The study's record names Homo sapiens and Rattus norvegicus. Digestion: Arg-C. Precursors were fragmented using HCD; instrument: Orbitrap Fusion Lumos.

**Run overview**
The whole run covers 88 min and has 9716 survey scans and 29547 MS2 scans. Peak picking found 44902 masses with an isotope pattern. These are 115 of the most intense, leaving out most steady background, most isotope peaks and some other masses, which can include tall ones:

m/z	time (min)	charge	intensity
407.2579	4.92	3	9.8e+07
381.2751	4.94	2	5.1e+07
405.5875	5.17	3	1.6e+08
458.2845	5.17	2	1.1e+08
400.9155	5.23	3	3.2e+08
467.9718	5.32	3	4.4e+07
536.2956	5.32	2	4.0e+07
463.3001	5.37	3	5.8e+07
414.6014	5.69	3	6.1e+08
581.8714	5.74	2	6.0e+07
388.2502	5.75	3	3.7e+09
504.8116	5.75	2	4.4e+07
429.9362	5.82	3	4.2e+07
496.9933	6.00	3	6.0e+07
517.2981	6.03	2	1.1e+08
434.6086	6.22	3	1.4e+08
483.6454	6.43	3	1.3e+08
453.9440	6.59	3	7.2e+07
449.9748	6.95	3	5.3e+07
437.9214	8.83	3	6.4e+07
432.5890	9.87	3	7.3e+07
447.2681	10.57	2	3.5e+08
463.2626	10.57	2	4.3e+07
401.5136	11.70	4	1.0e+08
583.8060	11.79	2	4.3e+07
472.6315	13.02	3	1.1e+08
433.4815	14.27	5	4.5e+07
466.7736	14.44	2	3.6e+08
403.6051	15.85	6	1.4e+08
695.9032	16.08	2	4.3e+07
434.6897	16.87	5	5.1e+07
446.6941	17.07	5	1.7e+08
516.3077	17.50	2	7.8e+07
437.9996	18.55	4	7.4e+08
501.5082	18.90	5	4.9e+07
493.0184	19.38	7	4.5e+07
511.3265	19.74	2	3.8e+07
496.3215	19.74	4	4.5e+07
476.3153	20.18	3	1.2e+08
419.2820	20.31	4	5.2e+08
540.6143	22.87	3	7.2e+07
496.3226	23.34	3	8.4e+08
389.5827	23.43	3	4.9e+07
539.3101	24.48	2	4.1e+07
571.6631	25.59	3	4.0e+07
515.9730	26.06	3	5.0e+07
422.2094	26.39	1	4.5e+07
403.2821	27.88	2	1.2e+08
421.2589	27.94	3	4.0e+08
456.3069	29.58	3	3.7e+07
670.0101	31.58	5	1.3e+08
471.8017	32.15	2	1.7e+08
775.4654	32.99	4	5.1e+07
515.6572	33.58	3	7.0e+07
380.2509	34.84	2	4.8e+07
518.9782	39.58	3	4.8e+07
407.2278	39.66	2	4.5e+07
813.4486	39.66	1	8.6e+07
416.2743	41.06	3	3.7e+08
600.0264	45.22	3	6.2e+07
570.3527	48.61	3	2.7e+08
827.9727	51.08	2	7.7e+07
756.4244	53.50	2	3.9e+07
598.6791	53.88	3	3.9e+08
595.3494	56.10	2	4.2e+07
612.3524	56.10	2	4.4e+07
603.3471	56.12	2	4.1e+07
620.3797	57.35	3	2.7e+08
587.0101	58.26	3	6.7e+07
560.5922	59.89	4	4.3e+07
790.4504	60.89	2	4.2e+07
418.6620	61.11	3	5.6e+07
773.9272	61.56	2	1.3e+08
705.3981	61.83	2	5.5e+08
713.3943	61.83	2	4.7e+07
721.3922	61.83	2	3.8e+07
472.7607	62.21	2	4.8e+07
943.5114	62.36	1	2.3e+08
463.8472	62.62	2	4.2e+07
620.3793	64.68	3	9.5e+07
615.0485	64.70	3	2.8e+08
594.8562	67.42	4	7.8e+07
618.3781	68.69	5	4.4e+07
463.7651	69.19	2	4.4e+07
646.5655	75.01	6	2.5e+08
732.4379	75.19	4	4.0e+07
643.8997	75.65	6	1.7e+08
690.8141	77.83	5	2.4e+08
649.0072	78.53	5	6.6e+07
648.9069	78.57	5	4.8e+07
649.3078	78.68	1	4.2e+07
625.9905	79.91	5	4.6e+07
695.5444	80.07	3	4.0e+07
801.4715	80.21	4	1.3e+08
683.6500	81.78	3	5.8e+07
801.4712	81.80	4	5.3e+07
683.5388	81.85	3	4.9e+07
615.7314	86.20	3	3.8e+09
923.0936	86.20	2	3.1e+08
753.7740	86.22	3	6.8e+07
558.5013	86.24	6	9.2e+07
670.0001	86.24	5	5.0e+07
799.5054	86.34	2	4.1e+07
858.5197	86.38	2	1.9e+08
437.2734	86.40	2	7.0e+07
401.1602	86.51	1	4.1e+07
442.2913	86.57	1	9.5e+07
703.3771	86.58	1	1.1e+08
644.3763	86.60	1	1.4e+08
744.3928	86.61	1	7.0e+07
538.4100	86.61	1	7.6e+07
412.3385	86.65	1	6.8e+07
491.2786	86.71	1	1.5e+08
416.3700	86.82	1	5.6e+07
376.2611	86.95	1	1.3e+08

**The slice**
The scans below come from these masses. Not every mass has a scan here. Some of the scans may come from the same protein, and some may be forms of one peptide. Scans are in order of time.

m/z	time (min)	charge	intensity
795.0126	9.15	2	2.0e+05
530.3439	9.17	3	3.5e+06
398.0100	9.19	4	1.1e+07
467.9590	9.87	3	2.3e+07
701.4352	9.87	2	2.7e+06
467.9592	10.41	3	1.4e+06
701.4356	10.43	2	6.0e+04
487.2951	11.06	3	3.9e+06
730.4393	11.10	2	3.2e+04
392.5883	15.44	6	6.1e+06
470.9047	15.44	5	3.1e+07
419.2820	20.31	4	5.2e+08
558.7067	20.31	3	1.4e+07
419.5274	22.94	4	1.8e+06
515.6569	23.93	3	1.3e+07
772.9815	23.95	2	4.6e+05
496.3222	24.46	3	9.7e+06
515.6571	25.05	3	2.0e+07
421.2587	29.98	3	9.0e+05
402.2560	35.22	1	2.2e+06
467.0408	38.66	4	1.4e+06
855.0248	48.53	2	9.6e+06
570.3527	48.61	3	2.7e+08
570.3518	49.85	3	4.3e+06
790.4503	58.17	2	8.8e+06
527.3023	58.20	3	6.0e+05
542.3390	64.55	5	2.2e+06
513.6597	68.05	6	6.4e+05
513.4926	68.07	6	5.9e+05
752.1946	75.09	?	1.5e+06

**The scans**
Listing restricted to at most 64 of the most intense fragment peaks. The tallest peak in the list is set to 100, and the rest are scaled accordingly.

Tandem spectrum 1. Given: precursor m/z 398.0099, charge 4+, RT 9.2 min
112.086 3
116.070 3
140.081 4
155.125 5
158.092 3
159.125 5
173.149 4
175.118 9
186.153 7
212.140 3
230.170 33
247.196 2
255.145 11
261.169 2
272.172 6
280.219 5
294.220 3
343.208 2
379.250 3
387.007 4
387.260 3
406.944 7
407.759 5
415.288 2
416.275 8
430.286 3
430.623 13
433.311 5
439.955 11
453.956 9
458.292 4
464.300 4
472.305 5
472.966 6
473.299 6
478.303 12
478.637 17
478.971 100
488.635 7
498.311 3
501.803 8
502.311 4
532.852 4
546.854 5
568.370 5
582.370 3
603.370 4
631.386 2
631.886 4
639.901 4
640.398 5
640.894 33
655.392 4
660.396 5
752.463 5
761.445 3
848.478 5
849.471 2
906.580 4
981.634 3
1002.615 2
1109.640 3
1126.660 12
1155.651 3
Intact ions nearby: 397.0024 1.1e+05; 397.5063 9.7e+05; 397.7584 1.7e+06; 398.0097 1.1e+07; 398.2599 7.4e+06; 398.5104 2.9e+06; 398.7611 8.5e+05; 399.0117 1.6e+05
Assignment: [TMT6plex]-K[TMT6plex]STGGK[TMT6plex]APR, probability 0.99
Source protein: Histone H3.1 (H3C1, P68431, Homo sapiens) (or a close relative)
Explained peaks: imm R-NH3 at 112.086 | y1-NH3 at 158.092 | y1 at 175.118 | cleaved tag at 230.170 | y2-NH3 at 255.145 | y2 at 272.172 | b1++ at 294.220 | y3 at 343.208 | y5++ at 379.250 | y6++ at 407.759 | b6+++ at 416.275 | b7+++ at 439.955 | b8+++ at 472.305 | y8++ at 501.803

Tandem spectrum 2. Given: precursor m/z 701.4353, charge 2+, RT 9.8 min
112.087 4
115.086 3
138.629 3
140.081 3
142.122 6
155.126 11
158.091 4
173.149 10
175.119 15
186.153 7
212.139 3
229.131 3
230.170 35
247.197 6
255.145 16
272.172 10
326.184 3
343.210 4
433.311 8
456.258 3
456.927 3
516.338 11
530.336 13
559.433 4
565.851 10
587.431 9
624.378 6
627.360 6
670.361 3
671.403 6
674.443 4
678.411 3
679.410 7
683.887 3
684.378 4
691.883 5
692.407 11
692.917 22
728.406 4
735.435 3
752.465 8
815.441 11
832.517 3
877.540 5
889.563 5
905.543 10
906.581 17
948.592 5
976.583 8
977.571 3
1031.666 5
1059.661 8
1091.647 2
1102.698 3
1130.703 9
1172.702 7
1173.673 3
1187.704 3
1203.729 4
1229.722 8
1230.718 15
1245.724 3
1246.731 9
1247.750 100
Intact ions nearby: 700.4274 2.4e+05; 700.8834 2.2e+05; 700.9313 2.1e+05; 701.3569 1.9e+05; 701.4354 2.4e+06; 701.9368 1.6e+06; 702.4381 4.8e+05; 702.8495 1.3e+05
Against scan 1, the neutral mass is about 187.15 Da lighter. The peaks in common include scan 1's y1, y2 and y3.
Assignment: [TMT6plex]-K[TMT6plex]STGGK[Acetyl]APR, probability 0.90
Source protein: Histone H3.1 (H3C1, P68431, Homo sapiens) (or a close relative)
Explained peaks: imm R-NH3 at 112.087 | y1-NH3 at 158.091 | y1 at 175.119 | cleaved tag at 230.170 | y2-NH3 at 255.145 | y2 at 272.172 | y3-NH3 at 326.184 | y3 at 343.210 | b6++ at 530.336 | a1 at 559.433 | b7++ at 565.851 | b1 at 587.431 | y6 at 627.360 | prec-NH3++ at 692.917 | y7 at 728.406 | y8 at 815.441 | b4 at 832.517 | b5 at 889.563 | a6 at 1031.666 | b6 at 1059.661 | a7 at 1102.698 | b7 at 1130.703

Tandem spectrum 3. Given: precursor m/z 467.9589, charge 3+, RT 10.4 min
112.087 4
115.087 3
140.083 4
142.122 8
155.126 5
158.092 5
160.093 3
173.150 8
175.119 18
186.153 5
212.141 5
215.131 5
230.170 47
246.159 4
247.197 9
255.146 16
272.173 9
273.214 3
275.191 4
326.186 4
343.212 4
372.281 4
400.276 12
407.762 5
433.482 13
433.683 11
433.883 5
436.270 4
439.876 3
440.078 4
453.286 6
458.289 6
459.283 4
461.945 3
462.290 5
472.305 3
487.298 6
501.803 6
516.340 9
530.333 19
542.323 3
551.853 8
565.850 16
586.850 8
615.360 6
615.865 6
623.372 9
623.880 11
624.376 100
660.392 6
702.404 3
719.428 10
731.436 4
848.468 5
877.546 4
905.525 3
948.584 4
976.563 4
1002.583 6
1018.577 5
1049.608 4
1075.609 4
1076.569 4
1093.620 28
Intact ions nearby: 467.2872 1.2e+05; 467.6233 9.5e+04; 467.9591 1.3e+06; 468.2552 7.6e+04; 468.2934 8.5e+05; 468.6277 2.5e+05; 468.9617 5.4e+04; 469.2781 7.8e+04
Same neutral mass as scan 2, at another charge. A modification may sit on another residue here, which would move the fragments between the two sites. Shared peaks include scan 2's b6++, b7++, y1, y2 and y3.
Assignment: [TMT6plex]-K[Acetyl]STGGK[TMT6plex]APR, probability 0.90
Source protein: Histone H3.1 (H3C1, P68431, Homo sapiens) (or a close relative)
Explained peaks: imm R-NH3 at 112.087 | y1-NH3 at 158.092 | y1 at 175.119 | cleaved tag at 230.170 | y2-NH3 at 255.146 | y2 at 272.173 | y3-NH3 at 326.186 | y3 at 343.212 | a1 at 372.281 | b1 at 400.276 | y6++ at 407.762 | y7++ at 458.289 | prec-H2O+++ at 461.945 | prec-NH3+++ at 462.290 | b2 at 487.298 | y8++ at 501.803 | b6++ at 530.333 | b7++ at 565.850 | b5 at 702.404 | y8 at 1002.583

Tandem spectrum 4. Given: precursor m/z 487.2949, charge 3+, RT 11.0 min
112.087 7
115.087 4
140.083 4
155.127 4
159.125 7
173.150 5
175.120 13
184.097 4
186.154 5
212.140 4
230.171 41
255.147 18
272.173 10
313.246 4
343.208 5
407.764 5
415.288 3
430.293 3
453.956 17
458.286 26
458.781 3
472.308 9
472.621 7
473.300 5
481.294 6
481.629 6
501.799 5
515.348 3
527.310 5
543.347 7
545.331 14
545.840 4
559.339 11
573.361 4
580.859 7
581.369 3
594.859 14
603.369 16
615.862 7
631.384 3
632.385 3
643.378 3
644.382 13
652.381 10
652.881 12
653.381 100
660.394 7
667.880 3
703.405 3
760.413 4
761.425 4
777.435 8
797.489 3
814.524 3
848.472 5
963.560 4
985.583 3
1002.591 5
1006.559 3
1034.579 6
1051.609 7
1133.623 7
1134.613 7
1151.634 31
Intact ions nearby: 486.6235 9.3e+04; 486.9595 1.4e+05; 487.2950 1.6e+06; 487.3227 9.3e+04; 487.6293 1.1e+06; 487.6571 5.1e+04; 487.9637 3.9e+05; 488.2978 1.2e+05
Relative to scan 1, the neutral mass is about 129.15 Da lighter. Shared peaks include that scan's y1, y2, y3, y6++ and y8++.
Assignment: [TMT6plex]-K[Succinyl]STGGK[TMT6plex]APR, probability 0.90
Source protein: Histone H3.1 (H3C1, P68431, Homo sapiens) (or a close relative)
Explained peaks: imm R-NH3 at 112.087 | y1 at 175.120 | cleaved tag at 230.171 | y2-NH3 at 255.147 | y2 at 272.173 | y3 at 343.208 | y6++ at 407.764 | a1 at 430.293 | b1 at 458.286 | internal GGK[TMT6plex] at 472.308 | prec-H2O+++ at 481.294 | prec-NH3+++ at 481.629 | y8++ at 501.799 | b2-H2O at 527.310 | internal GGK[TMT6plex]A at 543.347 | b6++ at 559.339 | internal TGGK[TMT6plex] at 573.361 | b7++ at 594.859 | b8++ at 643.378 | b5 at 760.413 | y6-NH3 at 797.489 | y6 at 814.524 | y8-NH3 at 985.583 | y8 at 1002.591

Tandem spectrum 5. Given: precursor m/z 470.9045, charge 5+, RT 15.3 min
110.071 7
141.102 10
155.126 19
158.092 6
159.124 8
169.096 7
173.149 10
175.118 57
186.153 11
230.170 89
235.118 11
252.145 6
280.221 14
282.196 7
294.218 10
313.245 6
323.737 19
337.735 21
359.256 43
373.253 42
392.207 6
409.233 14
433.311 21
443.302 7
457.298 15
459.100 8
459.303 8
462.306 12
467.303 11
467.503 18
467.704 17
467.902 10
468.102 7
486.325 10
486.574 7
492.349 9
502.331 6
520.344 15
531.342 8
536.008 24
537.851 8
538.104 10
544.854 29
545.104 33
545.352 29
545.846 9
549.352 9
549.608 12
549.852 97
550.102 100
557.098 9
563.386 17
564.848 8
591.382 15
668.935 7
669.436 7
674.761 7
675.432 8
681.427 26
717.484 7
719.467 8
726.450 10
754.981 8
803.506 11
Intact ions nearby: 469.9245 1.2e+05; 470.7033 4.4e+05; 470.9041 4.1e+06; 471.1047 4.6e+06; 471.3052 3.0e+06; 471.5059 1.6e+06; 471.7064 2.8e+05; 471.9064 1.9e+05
Assignment: [TMT6plex]-K[TMT6plex]SAPATGGVK[TMT6plex]K[TMT6plex]PHR, probability 0.99
Source protein: Histone H3.1 (H3C1, P68431, Homo sapiens) (or a close relative)
Explained peaks: imm H at 110.071 | y1-NH3 at 158.092 | y1 at 175.118 | cleaved tag at 230.170 | b1++ at 294.218 | b2++ at 337.735 | b3++ at 373.253 | y3-NH3 at 392.207 | y3 at 409.233 | b5++ at 457.298 | prec-H2O^5 at 467.303 | prec-NH3^5 at 467.503 | prec-NH3^5 isotope at 467.704 | prec-NH3^5 2nd isotope at 467.902 | prec-NH3^5 3rd isotope at 468.102 | y11+++ at 536.008 | b8++ at 564.848 | y8++ at 668.935 | y8++ isotope at 669.436 | y9++ at 719.467 | y10++ at 754.981 | y11++ at 803.506

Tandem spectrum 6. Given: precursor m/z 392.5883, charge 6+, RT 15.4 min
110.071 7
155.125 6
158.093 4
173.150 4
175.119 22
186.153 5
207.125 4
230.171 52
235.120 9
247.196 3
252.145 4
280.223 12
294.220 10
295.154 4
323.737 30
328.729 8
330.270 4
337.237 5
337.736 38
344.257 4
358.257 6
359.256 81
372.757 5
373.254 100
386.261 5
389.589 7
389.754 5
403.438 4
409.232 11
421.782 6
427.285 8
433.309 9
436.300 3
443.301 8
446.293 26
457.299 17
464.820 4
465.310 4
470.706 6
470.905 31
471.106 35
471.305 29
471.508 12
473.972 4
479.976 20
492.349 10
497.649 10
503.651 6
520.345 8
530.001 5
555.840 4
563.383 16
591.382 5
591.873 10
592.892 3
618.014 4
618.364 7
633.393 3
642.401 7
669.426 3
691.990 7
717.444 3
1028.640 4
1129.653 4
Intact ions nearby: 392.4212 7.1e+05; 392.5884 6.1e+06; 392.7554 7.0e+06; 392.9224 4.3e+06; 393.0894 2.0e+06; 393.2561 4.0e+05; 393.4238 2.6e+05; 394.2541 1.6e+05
The same neutral mass as scan 5, at another charge and at about the same time. Shared peaks include scan 5's b1++, b2++, b3++, b5++, y1 and y3.
Assignment: [TMT6plex]-K[TMT6plex]SAPATGGVK[TMT6plex]K[TMT6plex]PHR, probability 0.99
Source protein: Histone H3.1 (H3C1, P68431, Homo sapiens) (or a close relative)
Explained peaks: imm H at 110.071 | y1-NH3 at 158.093 | y1 at 175.119 | cleaved tag at 230.171 | b1++ at 294.220 | y2-NH3 at 295.154 | b2-H2O++ at 328.729 | b2++ at 337.736 | b3++ at 373.254 | prec-H2O^6 at 389.589 | prec-NH3^6 at 389.754 | y3 at 409.232 | b4++ at 421.782 | y7+++ at 427.285 | y8+++ at 446.293 | b5++ at 457.299 | prec^5 at 470.905 | prec^5 isotope at 471.106 | prec^5 2nd isotope at 471.305 | prec^5 3rd isotope at 471.508 | y9+++ at 479.976 | y10+++ at 503.651 | b8-H2O++ at 555.840

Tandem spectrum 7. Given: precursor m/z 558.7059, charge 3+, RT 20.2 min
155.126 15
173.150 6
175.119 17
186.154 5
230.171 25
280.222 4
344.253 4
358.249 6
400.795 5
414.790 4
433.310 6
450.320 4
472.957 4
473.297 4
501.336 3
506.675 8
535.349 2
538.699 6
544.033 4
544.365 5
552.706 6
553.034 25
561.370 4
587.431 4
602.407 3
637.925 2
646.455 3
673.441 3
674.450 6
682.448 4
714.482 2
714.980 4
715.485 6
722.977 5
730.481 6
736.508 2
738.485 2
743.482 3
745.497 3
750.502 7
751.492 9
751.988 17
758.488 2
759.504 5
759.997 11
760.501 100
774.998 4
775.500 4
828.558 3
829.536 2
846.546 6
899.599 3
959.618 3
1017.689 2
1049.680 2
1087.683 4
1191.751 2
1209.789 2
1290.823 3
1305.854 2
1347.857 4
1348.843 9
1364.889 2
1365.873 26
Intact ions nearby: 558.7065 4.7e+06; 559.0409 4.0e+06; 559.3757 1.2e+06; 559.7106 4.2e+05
Assignment: [TMT6plex]-K[TMT6plex]QLATK[TMT6plex]AAR, probability 0.99
Source protein: Histone H3.1 (H3C1, P68431, Homo sapiens) (or a close relative)
Explained peaks: y1 at 175.119 | cleaved tag at 230.171 | b2++ at 358.249 | b3++ at 414.790 | prec-H2O+++ at 552.706 | prec-NH3+++ at 553.034 | b1 at 587.431 | y4 at 674.450 | b7++ at 714.980 | b2 at 715.485 | b8++ at 750.502 | y5 at 775.500 | b3 at 828.558 | y6 at 846.546 | b4 at 899.599 | y7 at 959.618 | y8 at 1087.683

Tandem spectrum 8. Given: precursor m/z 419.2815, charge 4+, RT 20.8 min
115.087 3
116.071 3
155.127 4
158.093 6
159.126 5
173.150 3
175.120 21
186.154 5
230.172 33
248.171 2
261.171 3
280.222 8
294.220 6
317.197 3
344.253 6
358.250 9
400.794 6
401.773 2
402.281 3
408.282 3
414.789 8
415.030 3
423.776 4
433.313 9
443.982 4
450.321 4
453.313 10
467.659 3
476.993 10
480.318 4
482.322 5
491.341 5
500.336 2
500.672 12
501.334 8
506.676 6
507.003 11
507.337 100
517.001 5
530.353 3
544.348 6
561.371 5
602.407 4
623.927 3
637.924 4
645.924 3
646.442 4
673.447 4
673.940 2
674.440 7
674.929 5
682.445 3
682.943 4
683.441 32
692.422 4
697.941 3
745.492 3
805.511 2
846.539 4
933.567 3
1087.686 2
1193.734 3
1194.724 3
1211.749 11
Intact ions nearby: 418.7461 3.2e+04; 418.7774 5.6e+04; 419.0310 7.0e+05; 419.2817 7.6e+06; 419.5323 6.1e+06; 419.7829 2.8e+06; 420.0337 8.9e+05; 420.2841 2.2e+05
The same neutral mass as scan 7, at another charge. Recurring here: that scan's b2++, b3++, y1, y6 and y8.
Assignment: [TMT6plex]-K[TMT6plex]QLATK[TMT6plex]AAR, probability 0.99
Source protein: Histone H3.1 (H3C1, P68431, Homo sapiens) (or a close relative)
Explained peaks: y1-NH3 at 158.093 | y1 at 175.120 | cleaved tag at 230.172 | b1++ at 294.220 | y3 at 317.197 | b2++ at 358.250 | b3++ at 414.789 | prec-NH3++++ at 415.030 | y6++ at 423.776 | b6+++ at 453.313 | b7+++ at 476.993 | y7++ at 480.318 | b8+++ at 500.672 | internal ATK[TMT6plex] at 530.353 | y8++ at 544.348 | y6 at 846.539 | y8 at 1087.686

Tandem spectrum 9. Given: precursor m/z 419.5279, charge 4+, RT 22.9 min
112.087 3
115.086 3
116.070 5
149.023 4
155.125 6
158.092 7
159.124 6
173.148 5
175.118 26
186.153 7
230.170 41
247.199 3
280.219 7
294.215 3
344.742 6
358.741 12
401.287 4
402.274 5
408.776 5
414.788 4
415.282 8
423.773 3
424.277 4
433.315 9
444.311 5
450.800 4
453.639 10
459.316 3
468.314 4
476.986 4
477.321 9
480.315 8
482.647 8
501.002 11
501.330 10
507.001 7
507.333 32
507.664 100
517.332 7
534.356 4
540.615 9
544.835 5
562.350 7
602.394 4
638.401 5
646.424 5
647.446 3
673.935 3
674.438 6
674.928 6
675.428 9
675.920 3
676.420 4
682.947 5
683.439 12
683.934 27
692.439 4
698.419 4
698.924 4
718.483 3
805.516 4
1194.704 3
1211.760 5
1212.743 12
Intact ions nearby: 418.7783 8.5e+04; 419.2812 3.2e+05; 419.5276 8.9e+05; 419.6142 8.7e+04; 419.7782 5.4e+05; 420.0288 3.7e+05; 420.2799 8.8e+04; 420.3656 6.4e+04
Compared with scan 8, this peptide measures about 0.99 Da heavier. Shared peaks include scan 8's b1++, y1, y6++ and y7++. Shifted by that mass, divided by the ion's charge: scan 8's b2++ to 358.741, b3++ to 415.282, b6+++ to 453.639, b7+++ to 477.321, b8+++ to 501.002.
Assignment: [TMT6plex]-K[TMT6plex]Q[Deamidated]LATK[TMT6plex]AAR, probability 0.99
Source protein: Histone H3.1 (H3C1, P68431, Homo sapiens) (or a close relative)
Explained peaks: imm R-NH3 at 112.087 | y1-NH3 at 158.092 | y1 at 175.118 | cleaved tag at 230.170 | b1++ at 294.215 | b2++ at 358.741 | b3++ at 415.282 | y6++ at 423.773 | b4++ at 450.800 | b6+++ at 453.639 | b7+++ at 477.321 | y7++ at 480.315 | b8+++ at 501.002 | b5++ at 501.330 | y8++ at 544.835 | y4 at 674.438

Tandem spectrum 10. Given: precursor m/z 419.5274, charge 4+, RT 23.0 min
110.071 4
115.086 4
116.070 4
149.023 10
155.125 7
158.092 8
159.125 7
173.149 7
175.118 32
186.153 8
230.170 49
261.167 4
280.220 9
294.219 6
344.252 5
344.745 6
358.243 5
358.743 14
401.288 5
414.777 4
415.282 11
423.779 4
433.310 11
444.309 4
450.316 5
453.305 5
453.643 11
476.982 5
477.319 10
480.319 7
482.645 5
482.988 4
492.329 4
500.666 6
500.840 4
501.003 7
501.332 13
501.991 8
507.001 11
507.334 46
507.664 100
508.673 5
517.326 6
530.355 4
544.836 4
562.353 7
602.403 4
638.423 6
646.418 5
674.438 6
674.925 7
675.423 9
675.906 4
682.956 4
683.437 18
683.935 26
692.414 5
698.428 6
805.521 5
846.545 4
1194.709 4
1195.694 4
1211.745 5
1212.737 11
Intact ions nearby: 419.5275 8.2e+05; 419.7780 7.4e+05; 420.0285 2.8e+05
Same precursor as scan 9 and at about the same time. The peaks in common include that scan's b5++, b6+++, b7+++, b8+++, y1, y6++, y7++ and y8++.
Assignment: [TMT6plex]-K[TMT6plex]Q[Deamidated]LATK[TMT6plex]AAR, probability 0.99
Source protein: Histone H3.1 (H3C1, P68431, Homo sapiens) (or a close relative)
Explained peaks: y1-NH3 at 158.092 | y1 at 175.118 | b1++ at 294.219 | b2++ at 358.743 | y6-H2O++ at 414.777 | b3++ at 415.282 | y6++ at 423.779 | b6+++ at 453.643 | b7+++ at 477.319 | y7++ at 480.319 | b5-H2O++ at 492.329 | b8+++ at 501.003 | b5++ at 501.332 | internal ATK[TMT6plex] at 530.355 | y8++ at 544.836 | y6 at 846.545

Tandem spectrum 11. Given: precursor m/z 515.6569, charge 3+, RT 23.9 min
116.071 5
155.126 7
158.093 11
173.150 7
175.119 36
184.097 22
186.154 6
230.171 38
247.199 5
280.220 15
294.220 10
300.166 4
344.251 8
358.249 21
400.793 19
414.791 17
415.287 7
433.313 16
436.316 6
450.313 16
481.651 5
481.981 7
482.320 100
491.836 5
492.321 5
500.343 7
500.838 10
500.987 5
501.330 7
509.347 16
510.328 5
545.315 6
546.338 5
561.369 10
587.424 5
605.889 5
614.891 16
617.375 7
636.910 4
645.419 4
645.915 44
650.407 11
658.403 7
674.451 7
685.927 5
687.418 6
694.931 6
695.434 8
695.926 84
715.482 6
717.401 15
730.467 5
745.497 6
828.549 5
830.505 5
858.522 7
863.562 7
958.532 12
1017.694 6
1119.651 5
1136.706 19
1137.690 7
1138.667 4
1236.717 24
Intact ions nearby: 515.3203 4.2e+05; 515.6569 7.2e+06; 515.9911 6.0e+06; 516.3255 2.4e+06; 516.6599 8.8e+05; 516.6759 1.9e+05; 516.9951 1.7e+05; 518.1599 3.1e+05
Compared with scan 7, the neutral mass is about 129.15 Da lighter. Shared peaks include scan 7's b1, b2, b2++, b3++ and y1. Moved by the same mass, divided by the ion's charge: scan 7's b7++ to 650.407, b8++ to 685.927, y4 to 545.315, y6 to 717.401, y8 to 958.532.
Assignment: [TMT6plex]-K[TMT6plex]QLATK[Succinyl]AAR, probability 0.90
Source protein: Histone H3.1 (H3C1, P68431, Homo sapiens) (or a close relative)
Explained peaks: y1-NH3 at 158.093 | y1 at 175.119 | cleaved tag at 230.171 | b1++ at 294.220 | y3-NH3 at 300.166 | b2++ at 358.249 | b3++ at 414.791 | b4++ at 450.313 | b5-H2O++ at 491.836 | b5-NH3++ at 492.321 | b5++ at 500.838 | y4 at 545.315 | b1 at 587.424 | b6-H2O++ at 605.889 | b6++ at 614.891 | b7++ at 650.407 | b8++ at 685.927 | b2 at 715.482 | y6 at 717.401 | y8 at 958.532

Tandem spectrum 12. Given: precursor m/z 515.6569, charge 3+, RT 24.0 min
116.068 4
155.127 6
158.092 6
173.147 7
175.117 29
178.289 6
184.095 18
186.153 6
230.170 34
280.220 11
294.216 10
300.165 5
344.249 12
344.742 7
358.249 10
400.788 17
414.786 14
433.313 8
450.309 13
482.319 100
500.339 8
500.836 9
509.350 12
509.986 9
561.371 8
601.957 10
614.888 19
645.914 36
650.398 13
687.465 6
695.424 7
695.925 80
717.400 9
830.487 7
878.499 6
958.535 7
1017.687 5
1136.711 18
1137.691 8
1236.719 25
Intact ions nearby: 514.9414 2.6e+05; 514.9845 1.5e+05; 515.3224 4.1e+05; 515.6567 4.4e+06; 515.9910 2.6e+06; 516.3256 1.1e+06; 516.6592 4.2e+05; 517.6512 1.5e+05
Same precursor as scan 11 and at about the same time. The peaks in common include that scan's b3++, b4++, b5++, b6++, b7++, y1, y6 and y8.
Assignment: [TMT6plex]-K[TMT6plex]QLATK[Succinyl]AAR, probability 0.90
Source protein: Histone H3.1 (H3C1, P68431, Homo sapiens) (or a close relative)
Explained peaks: y1-NH3 at 158.092 | y1 at 175.117 | cleaved tag at 230.170 | b1++ at 294.216 | y3-NH3 at 300.165 | b2++ at 358.249 | b3++ at 414.786 | b4++ at 450.309 | b5++ at 500.836 | prec-NH3+++ at 509.986 | b6++ at 614.888 | b7++ at 650.398 | y6 at 717.400 | y7 at 830.487 | y8 at 958.535

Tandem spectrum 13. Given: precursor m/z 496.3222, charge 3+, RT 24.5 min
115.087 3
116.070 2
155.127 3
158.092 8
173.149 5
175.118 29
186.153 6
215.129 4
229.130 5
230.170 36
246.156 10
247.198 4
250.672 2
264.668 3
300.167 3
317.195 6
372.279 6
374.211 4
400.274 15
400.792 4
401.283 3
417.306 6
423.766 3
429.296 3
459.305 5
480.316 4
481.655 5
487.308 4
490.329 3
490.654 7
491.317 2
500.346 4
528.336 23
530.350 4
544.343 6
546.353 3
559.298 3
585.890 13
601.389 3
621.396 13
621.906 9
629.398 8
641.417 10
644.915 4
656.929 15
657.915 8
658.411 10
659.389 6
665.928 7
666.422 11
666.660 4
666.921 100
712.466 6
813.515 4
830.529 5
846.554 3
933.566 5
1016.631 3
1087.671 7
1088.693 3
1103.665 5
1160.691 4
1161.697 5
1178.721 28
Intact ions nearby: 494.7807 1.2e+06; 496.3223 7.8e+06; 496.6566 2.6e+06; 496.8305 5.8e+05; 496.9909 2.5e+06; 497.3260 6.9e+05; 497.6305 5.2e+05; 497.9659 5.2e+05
Relative to scan 7, the neutral mass is about 187.15 Da lighter. The peaks in common include that scan's y1 and y8. Moved by the same mass, divided by the ion's charge: scan 7's b1 to 400.274, b2 to 528.336, b2++ to 264.668, b3 to 641.417, b7++ to 621.396.
Assignment: [TMT6plex]-K[Acetyl]QLATK[TMT6plex]AAR, probability 0.90
Source protein: Histone H3.1 (H3C1, P68431, Homo sapiens) (or a close relative)
Explained peaks: y1-NH3 at 158.092 | y1 at 175.118 | y2-NH3 at 229.130 | cleaved tag at 230.170 | y2 at 246.156 | b2++ at 264.668 | y3-NH3 at 300.167 | y3 at 317.195 | a1 at 372.279 | b1 at 400.274 | y6++ at 423.766 | y7++ at 480.316 | prec-NH3+++ at 490.654 | a2 at 500.346 | b2 at 528.336 | internal ATK[TMT6plex] at 530.350 | y8++ at 544.343 | b6++ at 585.890 | internal ATK[TMT6plex]A at 601.389 | b7++ at 621.396 | b3 at 641.417 | b8++ at 656.929 | b4 at 712.466 | b5 at 813.515 | y8 at 1087.671

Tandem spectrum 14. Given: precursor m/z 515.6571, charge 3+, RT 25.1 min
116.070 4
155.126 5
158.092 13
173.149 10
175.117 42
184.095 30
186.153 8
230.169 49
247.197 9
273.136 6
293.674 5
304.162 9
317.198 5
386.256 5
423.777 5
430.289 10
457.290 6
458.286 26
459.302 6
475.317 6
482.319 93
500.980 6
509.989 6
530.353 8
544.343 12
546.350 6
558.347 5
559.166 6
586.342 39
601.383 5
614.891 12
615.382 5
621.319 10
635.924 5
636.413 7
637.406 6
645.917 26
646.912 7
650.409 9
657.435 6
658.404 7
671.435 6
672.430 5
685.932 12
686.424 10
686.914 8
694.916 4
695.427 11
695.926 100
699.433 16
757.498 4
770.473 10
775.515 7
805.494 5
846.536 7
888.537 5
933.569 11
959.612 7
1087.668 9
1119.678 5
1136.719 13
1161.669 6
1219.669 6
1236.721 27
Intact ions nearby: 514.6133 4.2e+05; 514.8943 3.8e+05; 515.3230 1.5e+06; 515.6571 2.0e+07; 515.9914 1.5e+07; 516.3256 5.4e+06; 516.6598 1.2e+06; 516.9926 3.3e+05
Same precursor as scan 11. A modification may sit on another residue here, which would move the fragments between the two sites. Recurring here: scan 11's b6++, b7++, b8++ and y1.
Assignment: [TMT6plex]-K[Succinyl]QLATK[TMT6plex]AAR, probability 0.90
Source protein: Histone H3.1 (H3C1, P68431, Homo sapiens) (or a close relative)
Explained peaks: y1-NH3 at 158.092 | y1 at 175.117 | cleaved tag at 230.169 | b2++ at 293.674 | y3 at 317.198 | y6++ at 423.777 | a1 at 430.289 | b1 at 458.286 | prec-NH3+++ at 509.989 | internal ATK[TMT6plex] at 530.353 | y8++ at 544.343 | a2 at 558.347 | b2 at 586.342 | b6++ at 614.891 | b7++ at 650.409 | y4-NH3 at 657.435 | a3 at 671.435 | b8++ at 685.932 | b3 at 699.433 | y5-H2O at 757.498 | b4 at 770.473 | y5 at 775.515 | y6 at 846.536 | y7 at 959.612 | y8 at 1087.668

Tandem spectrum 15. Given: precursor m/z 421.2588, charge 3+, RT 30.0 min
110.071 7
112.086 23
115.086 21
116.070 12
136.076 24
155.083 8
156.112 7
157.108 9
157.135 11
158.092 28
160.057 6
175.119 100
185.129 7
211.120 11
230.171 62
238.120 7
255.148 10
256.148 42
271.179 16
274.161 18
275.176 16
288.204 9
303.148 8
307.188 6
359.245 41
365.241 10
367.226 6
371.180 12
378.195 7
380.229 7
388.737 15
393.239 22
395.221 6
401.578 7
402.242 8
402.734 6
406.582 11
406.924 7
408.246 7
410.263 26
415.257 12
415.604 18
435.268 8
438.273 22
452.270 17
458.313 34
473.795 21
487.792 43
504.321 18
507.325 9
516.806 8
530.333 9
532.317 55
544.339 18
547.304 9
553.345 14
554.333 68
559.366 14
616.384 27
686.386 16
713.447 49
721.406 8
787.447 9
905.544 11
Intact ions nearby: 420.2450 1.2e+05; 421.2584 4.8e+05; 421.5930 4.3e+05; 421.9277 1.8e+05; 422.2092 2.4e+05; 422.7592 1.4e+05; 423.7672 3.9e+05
Assignment: [TMT6plex]-YRPGTVALR, probability 0.99
Source protein: Histone H3.1 (H3C1, P68431, Homo sapiens) (or a close relative)
Explained peaks: imm R-NH3 at 112.086 | imm Y at 136.076 | internal PG at 155.083 | y1-H2O at 157.108 | internal AL-CO at 157.135 | y1-NH3 at 158.092 | y1 at 175.119 | internal AL at 185.129 | cleaved tag at 230.171 | y2-NH3 at 271.179 | b2++ at 275.176 | y2 at 288.204 | y3 at 359.245 | a1 at 365.241 | b1 at 393.239 | b5++ at 402.734 | prec-H2O+++ at 415.257 | y8++ at 435.268 | b6++ at 452.270 | y4 at 458.313 | b7++ at 487.792 | b2-NH3 at 532.317 | b8++ at 544.339 | y5 at 559.366 | y6 at 616.384 | b4-NH3 at 686.386 | y7 at 713.447 | b5-NH3 at 787.447

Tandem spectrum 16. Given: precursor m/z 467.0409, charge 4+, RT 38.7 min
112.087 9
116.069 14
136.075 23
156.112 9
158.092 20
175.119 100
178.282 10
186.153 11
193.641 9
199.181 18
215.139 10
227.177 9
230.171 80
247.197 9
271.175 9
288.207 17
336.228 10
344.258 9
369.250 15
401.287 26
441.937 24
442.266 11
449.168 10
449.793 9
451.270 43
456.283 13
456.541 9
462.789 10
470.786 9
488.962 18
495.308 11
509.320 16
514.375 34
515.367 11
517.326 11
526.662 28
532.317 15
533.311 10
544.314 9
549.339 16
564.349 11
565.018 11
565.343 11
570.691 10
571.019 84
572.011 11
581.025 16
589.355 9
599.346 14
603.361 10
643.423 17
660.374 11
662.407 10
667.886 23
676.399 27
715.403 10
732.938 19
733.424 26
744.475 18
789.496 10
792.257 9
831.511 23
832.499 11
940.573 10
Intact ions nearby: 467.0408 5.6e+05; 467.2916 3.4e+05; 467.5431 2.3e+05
Assignment: [TMT6plex]-RYQK[TMT6plex]STELLIR, probability 0.99
Source protein: Histone H3.1 (H3C1, P68431, Homo sapiens) (or a close relative)
Explained peaks: imm R-NH3 at 112.087 | imm Y at 136.075 | y1-NH3 at 158.092 | y1 at 175.119 | b1++ at 193.641 | internal LL-CO at 199.181 | internal LL at 227.177 | cleaved tag at 230.171 | y2-NH3 at 271.175 | y2 at 288.207 | y3 at 401.287 | b7+++ at 451.270 | prec-NH3++++ at 462.789 | b8+++ at 488.962 | b4-NH3++ at 509.320 | y4 at 514.375 | b9+++ at 526.662 | b2-NH3 at 532.317 | b2 at 549.339 | b10+++ at 564.349 | b6-NH3++ at 603.361 | y5 at 643.423 | b3-NH3 at 660.374 | b7-NH3++ at 667.886 | b7++ at 676.399 | b8++ at 732.938 | y6 at 744.475 | b9++ at 789.496 | y7 at 831.511

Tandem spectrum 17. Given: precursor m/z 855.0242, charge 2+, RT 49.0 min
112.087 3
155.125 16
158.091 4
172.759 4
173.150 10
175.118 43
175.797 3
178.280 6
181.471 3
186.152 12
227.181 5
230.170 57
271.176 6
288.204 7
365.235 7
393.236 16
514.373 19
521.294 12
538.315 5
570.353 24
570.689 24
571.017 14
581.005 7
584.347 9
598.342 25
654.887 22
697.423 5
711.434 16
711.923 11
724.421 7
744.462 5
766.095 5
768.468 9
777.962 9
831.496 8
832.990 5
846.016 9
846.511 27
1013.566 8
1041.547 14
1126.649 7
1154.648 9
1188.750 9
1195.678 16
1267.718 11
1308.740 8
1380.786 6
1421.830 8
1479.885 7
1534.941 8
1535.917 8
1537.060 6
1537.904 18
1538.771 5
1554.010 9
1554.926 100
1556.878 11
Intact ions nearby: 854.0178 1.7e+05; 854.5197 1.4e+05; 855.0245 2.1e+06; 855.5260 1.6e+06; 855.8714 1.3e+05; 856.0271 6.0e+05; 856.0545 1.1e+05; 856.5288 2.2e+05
Relative to scan 16, the neutral mass is about 156.10 Da lighter. Recurring here: scan 16's y1, y2, y4, y6 and y7. Shifted by that mass, divided by the ion's charge: that scan's b2 to 393.236 (b1 here), b7++ to 598.342 (b6++ here), b8++ to 654.887 (b7++ here), b9++ to 711.434 (b8++ here).
Assignment: [TMT6plex]-YQK[TMT6plex]STELLIR, probability 0.99
Source protein: Histone H3.1 (H3C1, P68431, Homo sapiens) (or a close relative)
Explained peaks: imm R-NH3 at 112.087 | y1-NH3 at 158.091 | y1 at 175.118 | cleaved tag at 230.170 | y2-NH3 at 271.176 | y2 at 288.204 | a1 at 365.235 | b1 at 393.236 | y4 at 514.373 | b2 at 521.294 | b6++ at 598.342 | b7++ at 654.887 | b8++ at 711.434 | y6 at 744.462 | y7 at 831.496 | prec-H2O++ at 846.016 | prec-NH3++ at 846.511 | y8 at 1188.750 | b6 at 1195.678 | b7 at 1308.740 | b8 at 1421.830 | b9 at 1534.941

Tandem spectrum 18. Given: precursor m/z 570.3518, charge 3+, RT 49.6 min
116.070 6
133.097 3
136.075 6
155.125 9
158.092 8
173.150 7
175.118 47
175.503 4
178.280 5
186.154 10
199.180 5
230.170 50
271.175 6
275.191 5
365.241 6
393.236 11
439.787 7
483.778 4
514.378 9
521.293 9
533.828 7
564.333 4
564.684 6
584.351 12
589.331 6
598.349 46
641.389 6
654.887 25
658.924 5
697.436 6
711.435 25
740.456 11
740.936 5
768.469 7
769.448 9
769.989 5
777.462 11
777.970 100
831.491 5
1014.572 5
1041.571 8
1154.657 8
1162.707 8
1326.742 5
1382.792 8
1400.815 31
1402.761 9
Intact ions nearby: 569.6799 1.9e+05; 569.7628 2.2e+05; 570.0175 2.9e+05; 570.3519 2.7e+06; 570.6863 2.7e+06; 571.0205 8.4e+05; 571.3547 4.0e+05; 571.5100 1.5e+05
The same neutral mass as scan 17, at another charge. The peaks in common include that scan's b1, b2, b6++, b7++, b8++, y1, y4 and y7.
Assignment: [TMT6plex]-YQK[TMT6plex]STELLIR, probability 0.99
Source protein: Histone H3.1 (H3C1, P68431, Homo sapiens) (or a close relative)
Explained peaks: imm Y at 136.075 | y1-NH3 at 158.092 | y1 at 175.118 | cleaved tag at 230.170 | y2-NH3 at 271.175 | a1 at 365.241 | b1 at 393.236 | b3++ at 439.787 | y4 at 514.378 | b2 at 521.293 | b5++ at 533.828 | prec-NH3+++ at 564.684 | b6-H2O++ at 589.331 | b6++ at 598.349 | b7++ at 654.887 | y9++ at 658.924 | b8++ at 711.435 | y7 at 831.491

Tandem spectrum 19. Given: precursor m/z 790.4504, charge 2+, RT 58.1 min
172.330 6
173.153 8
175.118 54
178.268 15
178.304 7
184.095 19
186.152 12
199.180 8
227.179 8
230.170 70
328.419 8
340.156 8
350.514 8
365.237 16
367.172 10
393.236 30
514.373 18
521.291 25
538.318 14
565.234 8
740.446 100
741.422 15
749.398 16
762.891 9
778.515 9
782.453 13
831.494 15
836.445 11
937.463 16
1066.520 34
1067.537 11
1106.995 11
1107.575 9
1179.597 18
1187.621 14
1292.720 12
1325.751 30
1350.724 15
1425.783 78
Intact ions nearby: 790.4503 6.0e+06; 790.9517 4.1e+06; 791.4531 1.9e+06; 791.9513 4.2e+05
Compared with scan 18, this peptide measures about 129.15 Da lighter. Shared peaks include that scan's b1, b2, y1, y4 and y7.
Assignment: [TMT6plex]-YQK[Succinyl]STELLIR, probability 0.90
Source protein: Histone H3.1 (H3C1, P68431, Homo sapiens) (or a close relative)
Explained peaks: y1 at 175.118 | cleaved tag at 230.170 | a1 at 365.237 | b1 at 393.236 | y4 at 514.373 | b2 at 521.291 | b3 at 749.398 | y7 at 831.494 | b4 at 836.445 | b6 at 1066.520 | b7 at 1179.597

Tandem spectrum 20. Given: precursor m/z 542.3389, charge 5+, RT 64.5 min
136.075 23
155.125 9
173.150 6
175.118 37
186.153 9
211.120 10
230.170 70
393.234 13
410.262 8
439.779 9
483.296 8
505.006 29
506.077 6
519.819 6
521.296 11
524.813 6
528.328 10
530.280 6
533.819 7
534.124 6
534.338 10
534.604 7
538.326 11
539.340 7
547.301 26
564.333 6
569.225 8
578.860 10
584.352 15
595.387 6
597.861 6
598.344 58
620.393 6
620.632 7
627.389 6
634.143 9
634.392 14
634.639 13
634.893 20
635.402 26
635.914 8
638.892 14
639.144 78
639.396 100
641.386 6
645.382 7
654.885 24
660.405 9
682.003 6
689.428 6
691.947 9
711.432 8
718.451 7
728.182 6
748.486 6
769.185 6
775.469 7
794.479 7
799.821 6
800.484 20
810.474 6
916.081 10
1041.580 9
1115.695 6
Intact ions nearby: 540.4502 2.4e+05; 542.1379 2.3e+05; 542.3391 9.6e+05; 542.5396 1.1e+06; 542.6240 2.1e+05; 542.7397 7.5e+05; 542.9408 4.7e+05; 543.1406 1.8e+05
Relative to scan 17, this peptide measures about 998.62 Da heavier. The peaks in common include that scan's b1, b2, b6++, b7++, b8++ and y1.
Assignment: [TMT6plex]-YQK[TMT6plex]STELLIRK[TMT6plex]LPFQR, probability 0.99
Source protein: Histone H3.1 (H3C1, P68431, Homo sapiens) (or a close relative)
Explained peaks: imm Y at 136.075 | y1 at 175.118 | cleaved tag at 230.170 | b1 at 393.234 | b3++ at 439.779 | b4++ at 483.296 | y10+++ at 505.006 | b2 at 521.296 | b5-H2O++ at 524.813 | y4-NH3 at 530.280 | b5++ at 533.819 | y4 at 547.301 | y7-NH3++ at 578.860 | b6++ at 598.344 | y8-NH3++ at 635.402 | b7++ at 654.885 | y9-NH3++ at 691.947 | b8++ at 711.432 | y10-NH3++ at 748.486

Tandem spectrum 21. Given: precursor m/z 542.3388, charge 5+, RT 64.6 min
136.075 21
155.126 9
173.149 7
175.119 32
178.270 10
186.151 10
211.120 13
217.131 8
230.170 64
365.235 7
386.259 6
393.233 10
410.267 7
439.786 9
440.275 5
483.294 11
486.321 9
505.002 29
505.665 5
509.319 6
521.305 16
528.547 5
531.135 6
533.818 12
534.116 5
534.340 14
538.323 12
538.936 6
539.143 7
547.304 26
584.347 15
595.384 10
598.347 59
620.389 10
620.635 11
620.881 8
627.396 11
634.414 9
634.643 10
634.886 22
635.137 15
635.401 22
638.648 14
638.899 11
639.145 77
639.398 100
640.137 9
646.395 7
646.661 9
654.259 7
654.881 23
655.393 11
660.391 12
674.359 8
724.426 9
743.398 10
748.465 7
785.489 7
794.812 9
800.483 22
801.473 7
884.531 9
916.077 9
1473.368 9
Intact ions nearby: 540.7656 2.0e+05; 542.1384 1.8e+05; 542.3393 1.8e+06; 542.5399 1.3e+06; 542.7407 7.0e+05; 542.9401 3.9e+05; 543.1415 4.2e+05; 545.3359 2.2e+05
Same precursor as scan 20 and at about the same time. Recurring here: that scan's b1, b4++, b5++, b7++, y1, y4 and y10+++.
Assignment: [TMT6plex]-YQK[TMT6plex]STELLIRK[TMT6plex]LPFQR, probability 0.99
Source protein: Histone H3.1 (H3C1, P68431, Homo sapiens) (or a close relative)
Explained peaks: imm Y at 136.075 | y1 at 175.119 | cleaved tag at 230.170 | a1 at 365.235 | b1 at 393.233 | b4++ at 483.294 | y10+++ at 505.002 | y6++ at 509.319 | b5++ at 533.818 | prec-NH3^5 at 538.936 | y4 at 547.304 | y8-NH3++ at 635.401 | b7++ at 654.881

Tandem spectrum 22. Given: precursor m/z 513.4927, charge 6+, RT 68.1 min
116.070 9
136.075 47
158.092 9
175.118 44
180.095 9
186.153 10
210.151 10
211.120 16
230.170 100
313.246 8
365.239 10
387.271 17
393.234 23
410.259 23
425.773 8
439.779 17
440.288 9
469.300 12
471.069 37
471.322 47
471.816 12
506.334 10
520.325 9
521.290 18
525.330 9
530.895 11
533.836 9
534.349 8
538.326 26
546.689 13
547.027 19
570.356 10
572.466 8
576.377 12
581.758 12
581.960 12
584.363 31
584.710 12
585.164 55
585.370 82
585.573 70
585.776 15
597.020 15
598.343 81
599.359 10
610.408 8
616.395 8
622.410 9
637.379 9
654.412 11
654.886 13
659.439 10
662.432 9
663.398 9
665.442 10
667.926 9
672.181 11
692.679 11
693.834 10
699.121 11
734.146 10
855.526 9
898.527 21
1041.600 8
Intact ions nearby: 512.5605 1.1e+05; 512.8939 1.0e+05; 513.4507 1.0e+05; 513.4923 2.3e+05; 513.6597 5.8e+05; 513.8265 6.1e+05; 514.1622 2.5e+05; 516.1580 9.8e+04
Compared with scan 20, the neutral mass is about 368.25 Da heavier. Recurring here: scan 20's b1, b2, b3++, b6++, b7++ and y1.
Assignment: [TMT6plex]-YQK[TMT6plex]STELLIRK[TMT6plex]LPFQRLVR, probability 0.90
Source protein: Histone H3.1 (H3C1, P68431, Homo sapiens) (or a close relative)
Explained peaks: imm Y at 136.075 | y1-NH3 at 158.092 | y1 at 175.118 | cleaved tag at 230.170 | a1 at 365.239 | y3 at 387.271 | b1 at 393.234 | b3++ at 439.779 | internal ELLI at 469.300 | b2 at 521.290 | b6++ at 598.343 | y5-NH3 at 654.412 | b7++ at 654.886 | y7-NH3 at 898.527

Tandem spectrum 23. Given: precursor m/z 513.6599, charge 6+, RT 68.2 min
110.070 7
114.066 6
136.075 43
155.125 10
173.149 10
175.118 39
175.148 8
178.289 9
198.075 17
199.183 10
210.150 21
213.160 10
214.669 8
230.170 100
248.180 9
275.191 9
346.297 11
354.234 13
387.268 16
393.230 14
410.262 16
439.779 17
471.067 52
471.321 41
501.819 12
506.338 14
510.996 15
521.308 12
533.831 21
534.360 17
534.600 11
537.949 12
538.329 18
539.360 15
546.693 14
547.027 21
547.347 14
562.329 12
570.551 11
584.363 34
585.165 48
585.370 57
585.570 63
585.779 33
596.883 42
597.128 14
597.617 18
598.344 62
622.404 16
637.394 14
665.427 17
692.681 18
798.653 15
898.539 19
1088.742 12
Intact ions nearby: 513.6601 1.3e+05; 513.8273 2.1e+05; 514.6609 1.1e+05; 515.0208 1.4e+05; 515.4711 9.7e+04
Assignment: [TMT6plex]-YQK[TMT6plex]STELLIRK[TMT6plex]LPFQRLVR via the M+1 peak, probability 0.70
Source protein: Histone H3.1 (H3C1, P68431, Homo sapiens) (or a close relative), if the peptide is right
Explained peaks: imm Y at 136.075 | y1 at 175.118 | cleaved tag at 230.170 | y3 at 387.268 | b1 at 393.230 | b3++ at 439.779 | b6++ at 598.344 | y7-NH3 at 898.539

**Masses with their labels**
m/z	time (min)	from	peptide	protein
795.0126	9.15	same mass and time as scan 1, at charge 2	[TMT6plex]-K[TMT6plex]STGGK[TMT6plex]APR	H3C1 (or a close relative)
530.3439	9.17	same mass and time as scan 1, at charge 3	[TMT6plex]-K[TMT6plex]STGGK[TMT6plex]APR	H3C1 (or a close relative)
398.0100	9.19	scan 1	[TMT6plex]-K[TMT6plex]STGGK[TMT6plex]APR	H3C1 (or a close relative)
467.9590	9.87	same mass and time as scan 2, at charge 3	[TMT6plex]-K[TMT6plex]STGGK[Acetyl]APR	H3C1 (or a close relative)
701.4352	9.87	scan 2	[TMT6plex]-K[TMT6plex]STGGK[Acetyl]APR	H3C1 (or a close relative)
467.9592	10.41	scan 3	[TMT6plex]-K[Acetyl]STGGK[TMT6plex]APR	H3C1 (or a close relative)
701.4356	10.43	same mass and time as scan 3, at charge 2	[TMT6plex]-K[Acetyl]STGGK[TMT6plex]APR	H3C1 (or a close relative)
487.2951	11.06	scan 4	[TMT6plex]-K[Succinyl]STGGK[TMT6plex]APR	H3C1 (or a close relative)
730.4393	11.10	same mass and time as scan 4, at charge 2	[TMT6plex]-K[Succinyl]STGGK[TMT6plex]APR	H3C1 (or a close relative)
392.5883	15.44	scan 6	[TMT6plex]-K[TMT6plex]SAPATGGVK[TMT6plex]K[TMT6plex]PHR	H3C1 (or a close relative)
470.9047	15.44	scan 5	[TMT6plex]-K[TMT6plex]SAPATGGVK[TMT6plex]K[TMT6plex]PHR	H3C1 (or a close relative)
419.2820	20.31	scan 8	[TMT6plex]-K[TMT6plex]QLATK[TMT6plex]AAR	H3C1 (or a close relative)
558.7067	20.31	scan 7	[TMT6plex]-K[TMT6plex]QLATK[TMT6plex]AAR	H3C1 (or a close relative)
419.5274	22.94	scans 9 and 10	[TMT6plex]-K[TMT6plex]Q[Deamidated]LATK[TMT6plex]AAR	H3C1 (or a close relative)
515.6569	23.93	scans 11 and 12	[TMT6plex]-K[TMT6plex]QLATK[Succinyl]AAR	H3C1 (or a close relative)
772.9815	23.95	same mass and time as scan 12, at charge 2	[TMT6plex]-K[TMT6plex]QLATK[Succinyl]AAR	H3C1 (or a close relative)
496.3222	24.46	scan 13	[TMT6plex]-K[Acetyl]QLATK[TMT6plex]AAR	H3C1 (or a close relative)
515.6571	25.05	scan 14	[TMT6plex]-K[Succinyl]QLATK[TMT6plex]AAR	H3C1 (or a close relative)
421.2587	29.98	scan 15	[TMT6plex]-YRPGTVALR	H3C1 (or a close relative)
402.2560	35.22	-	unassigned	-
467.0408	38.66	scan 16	[TMT6plex]-RYQK[TMT6plex]STELLIR	H3C1 (or a close relative)
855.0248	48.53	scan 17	[TMT6plex]-YQK[TMT6plex]STELLIR	H3C1 (or a close relative)
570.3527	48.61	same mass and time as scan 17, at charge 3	[TMT6plex]-YQK[TMT6plex]STELLIR	H3C1 (or a close relative)
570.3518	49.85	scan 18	[TMT6plex]-YQK[TMT6plex]STELLIR	H3C1 (or a close relative)
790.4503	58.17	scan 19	[TMT6plex]-YQK[Succinyl]STELLIR	H3C1 (or a close relative)
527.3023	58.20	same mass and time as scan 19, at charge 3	[TMT6plex]-YQK[Succinyl]STELLIR	H3C1 (or a close relative)
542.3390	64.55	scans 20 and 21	[TMT6plex]-YQK[TMT6plex]STELLIRK[TMT6plex]LPFQR	H3C1 (or a close relative)
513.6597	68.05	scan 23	[TMT6plex]-YQK[TMT6plex]STELLIRK[TMT6plex]LPFQRLVR via the M+1 peak (uncertain)	H3C1 (or a close relative), if the peptide is right
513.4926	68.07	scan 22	[TMT6plex]-YQK[TMT6plex]STELLIRK[TMT6plex]LPFQRLVR	H3C1 (or a close relative)
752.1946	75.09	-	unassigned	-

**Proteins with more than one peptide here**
- Scans 1, 2, 3, 4, 5, 6, 7, 8, 9, 10, 11, 12, 13, 14, 15, 16, 17, 18, 19, 20, 21 and 22: 8 peptides of Histone H3.1 (H3C1, P68431, Homo sapiens). These scans cover residues 10-50 and 54-73 of its 136 residues. Each could also come from a close relative. Scan 23 may belong here too.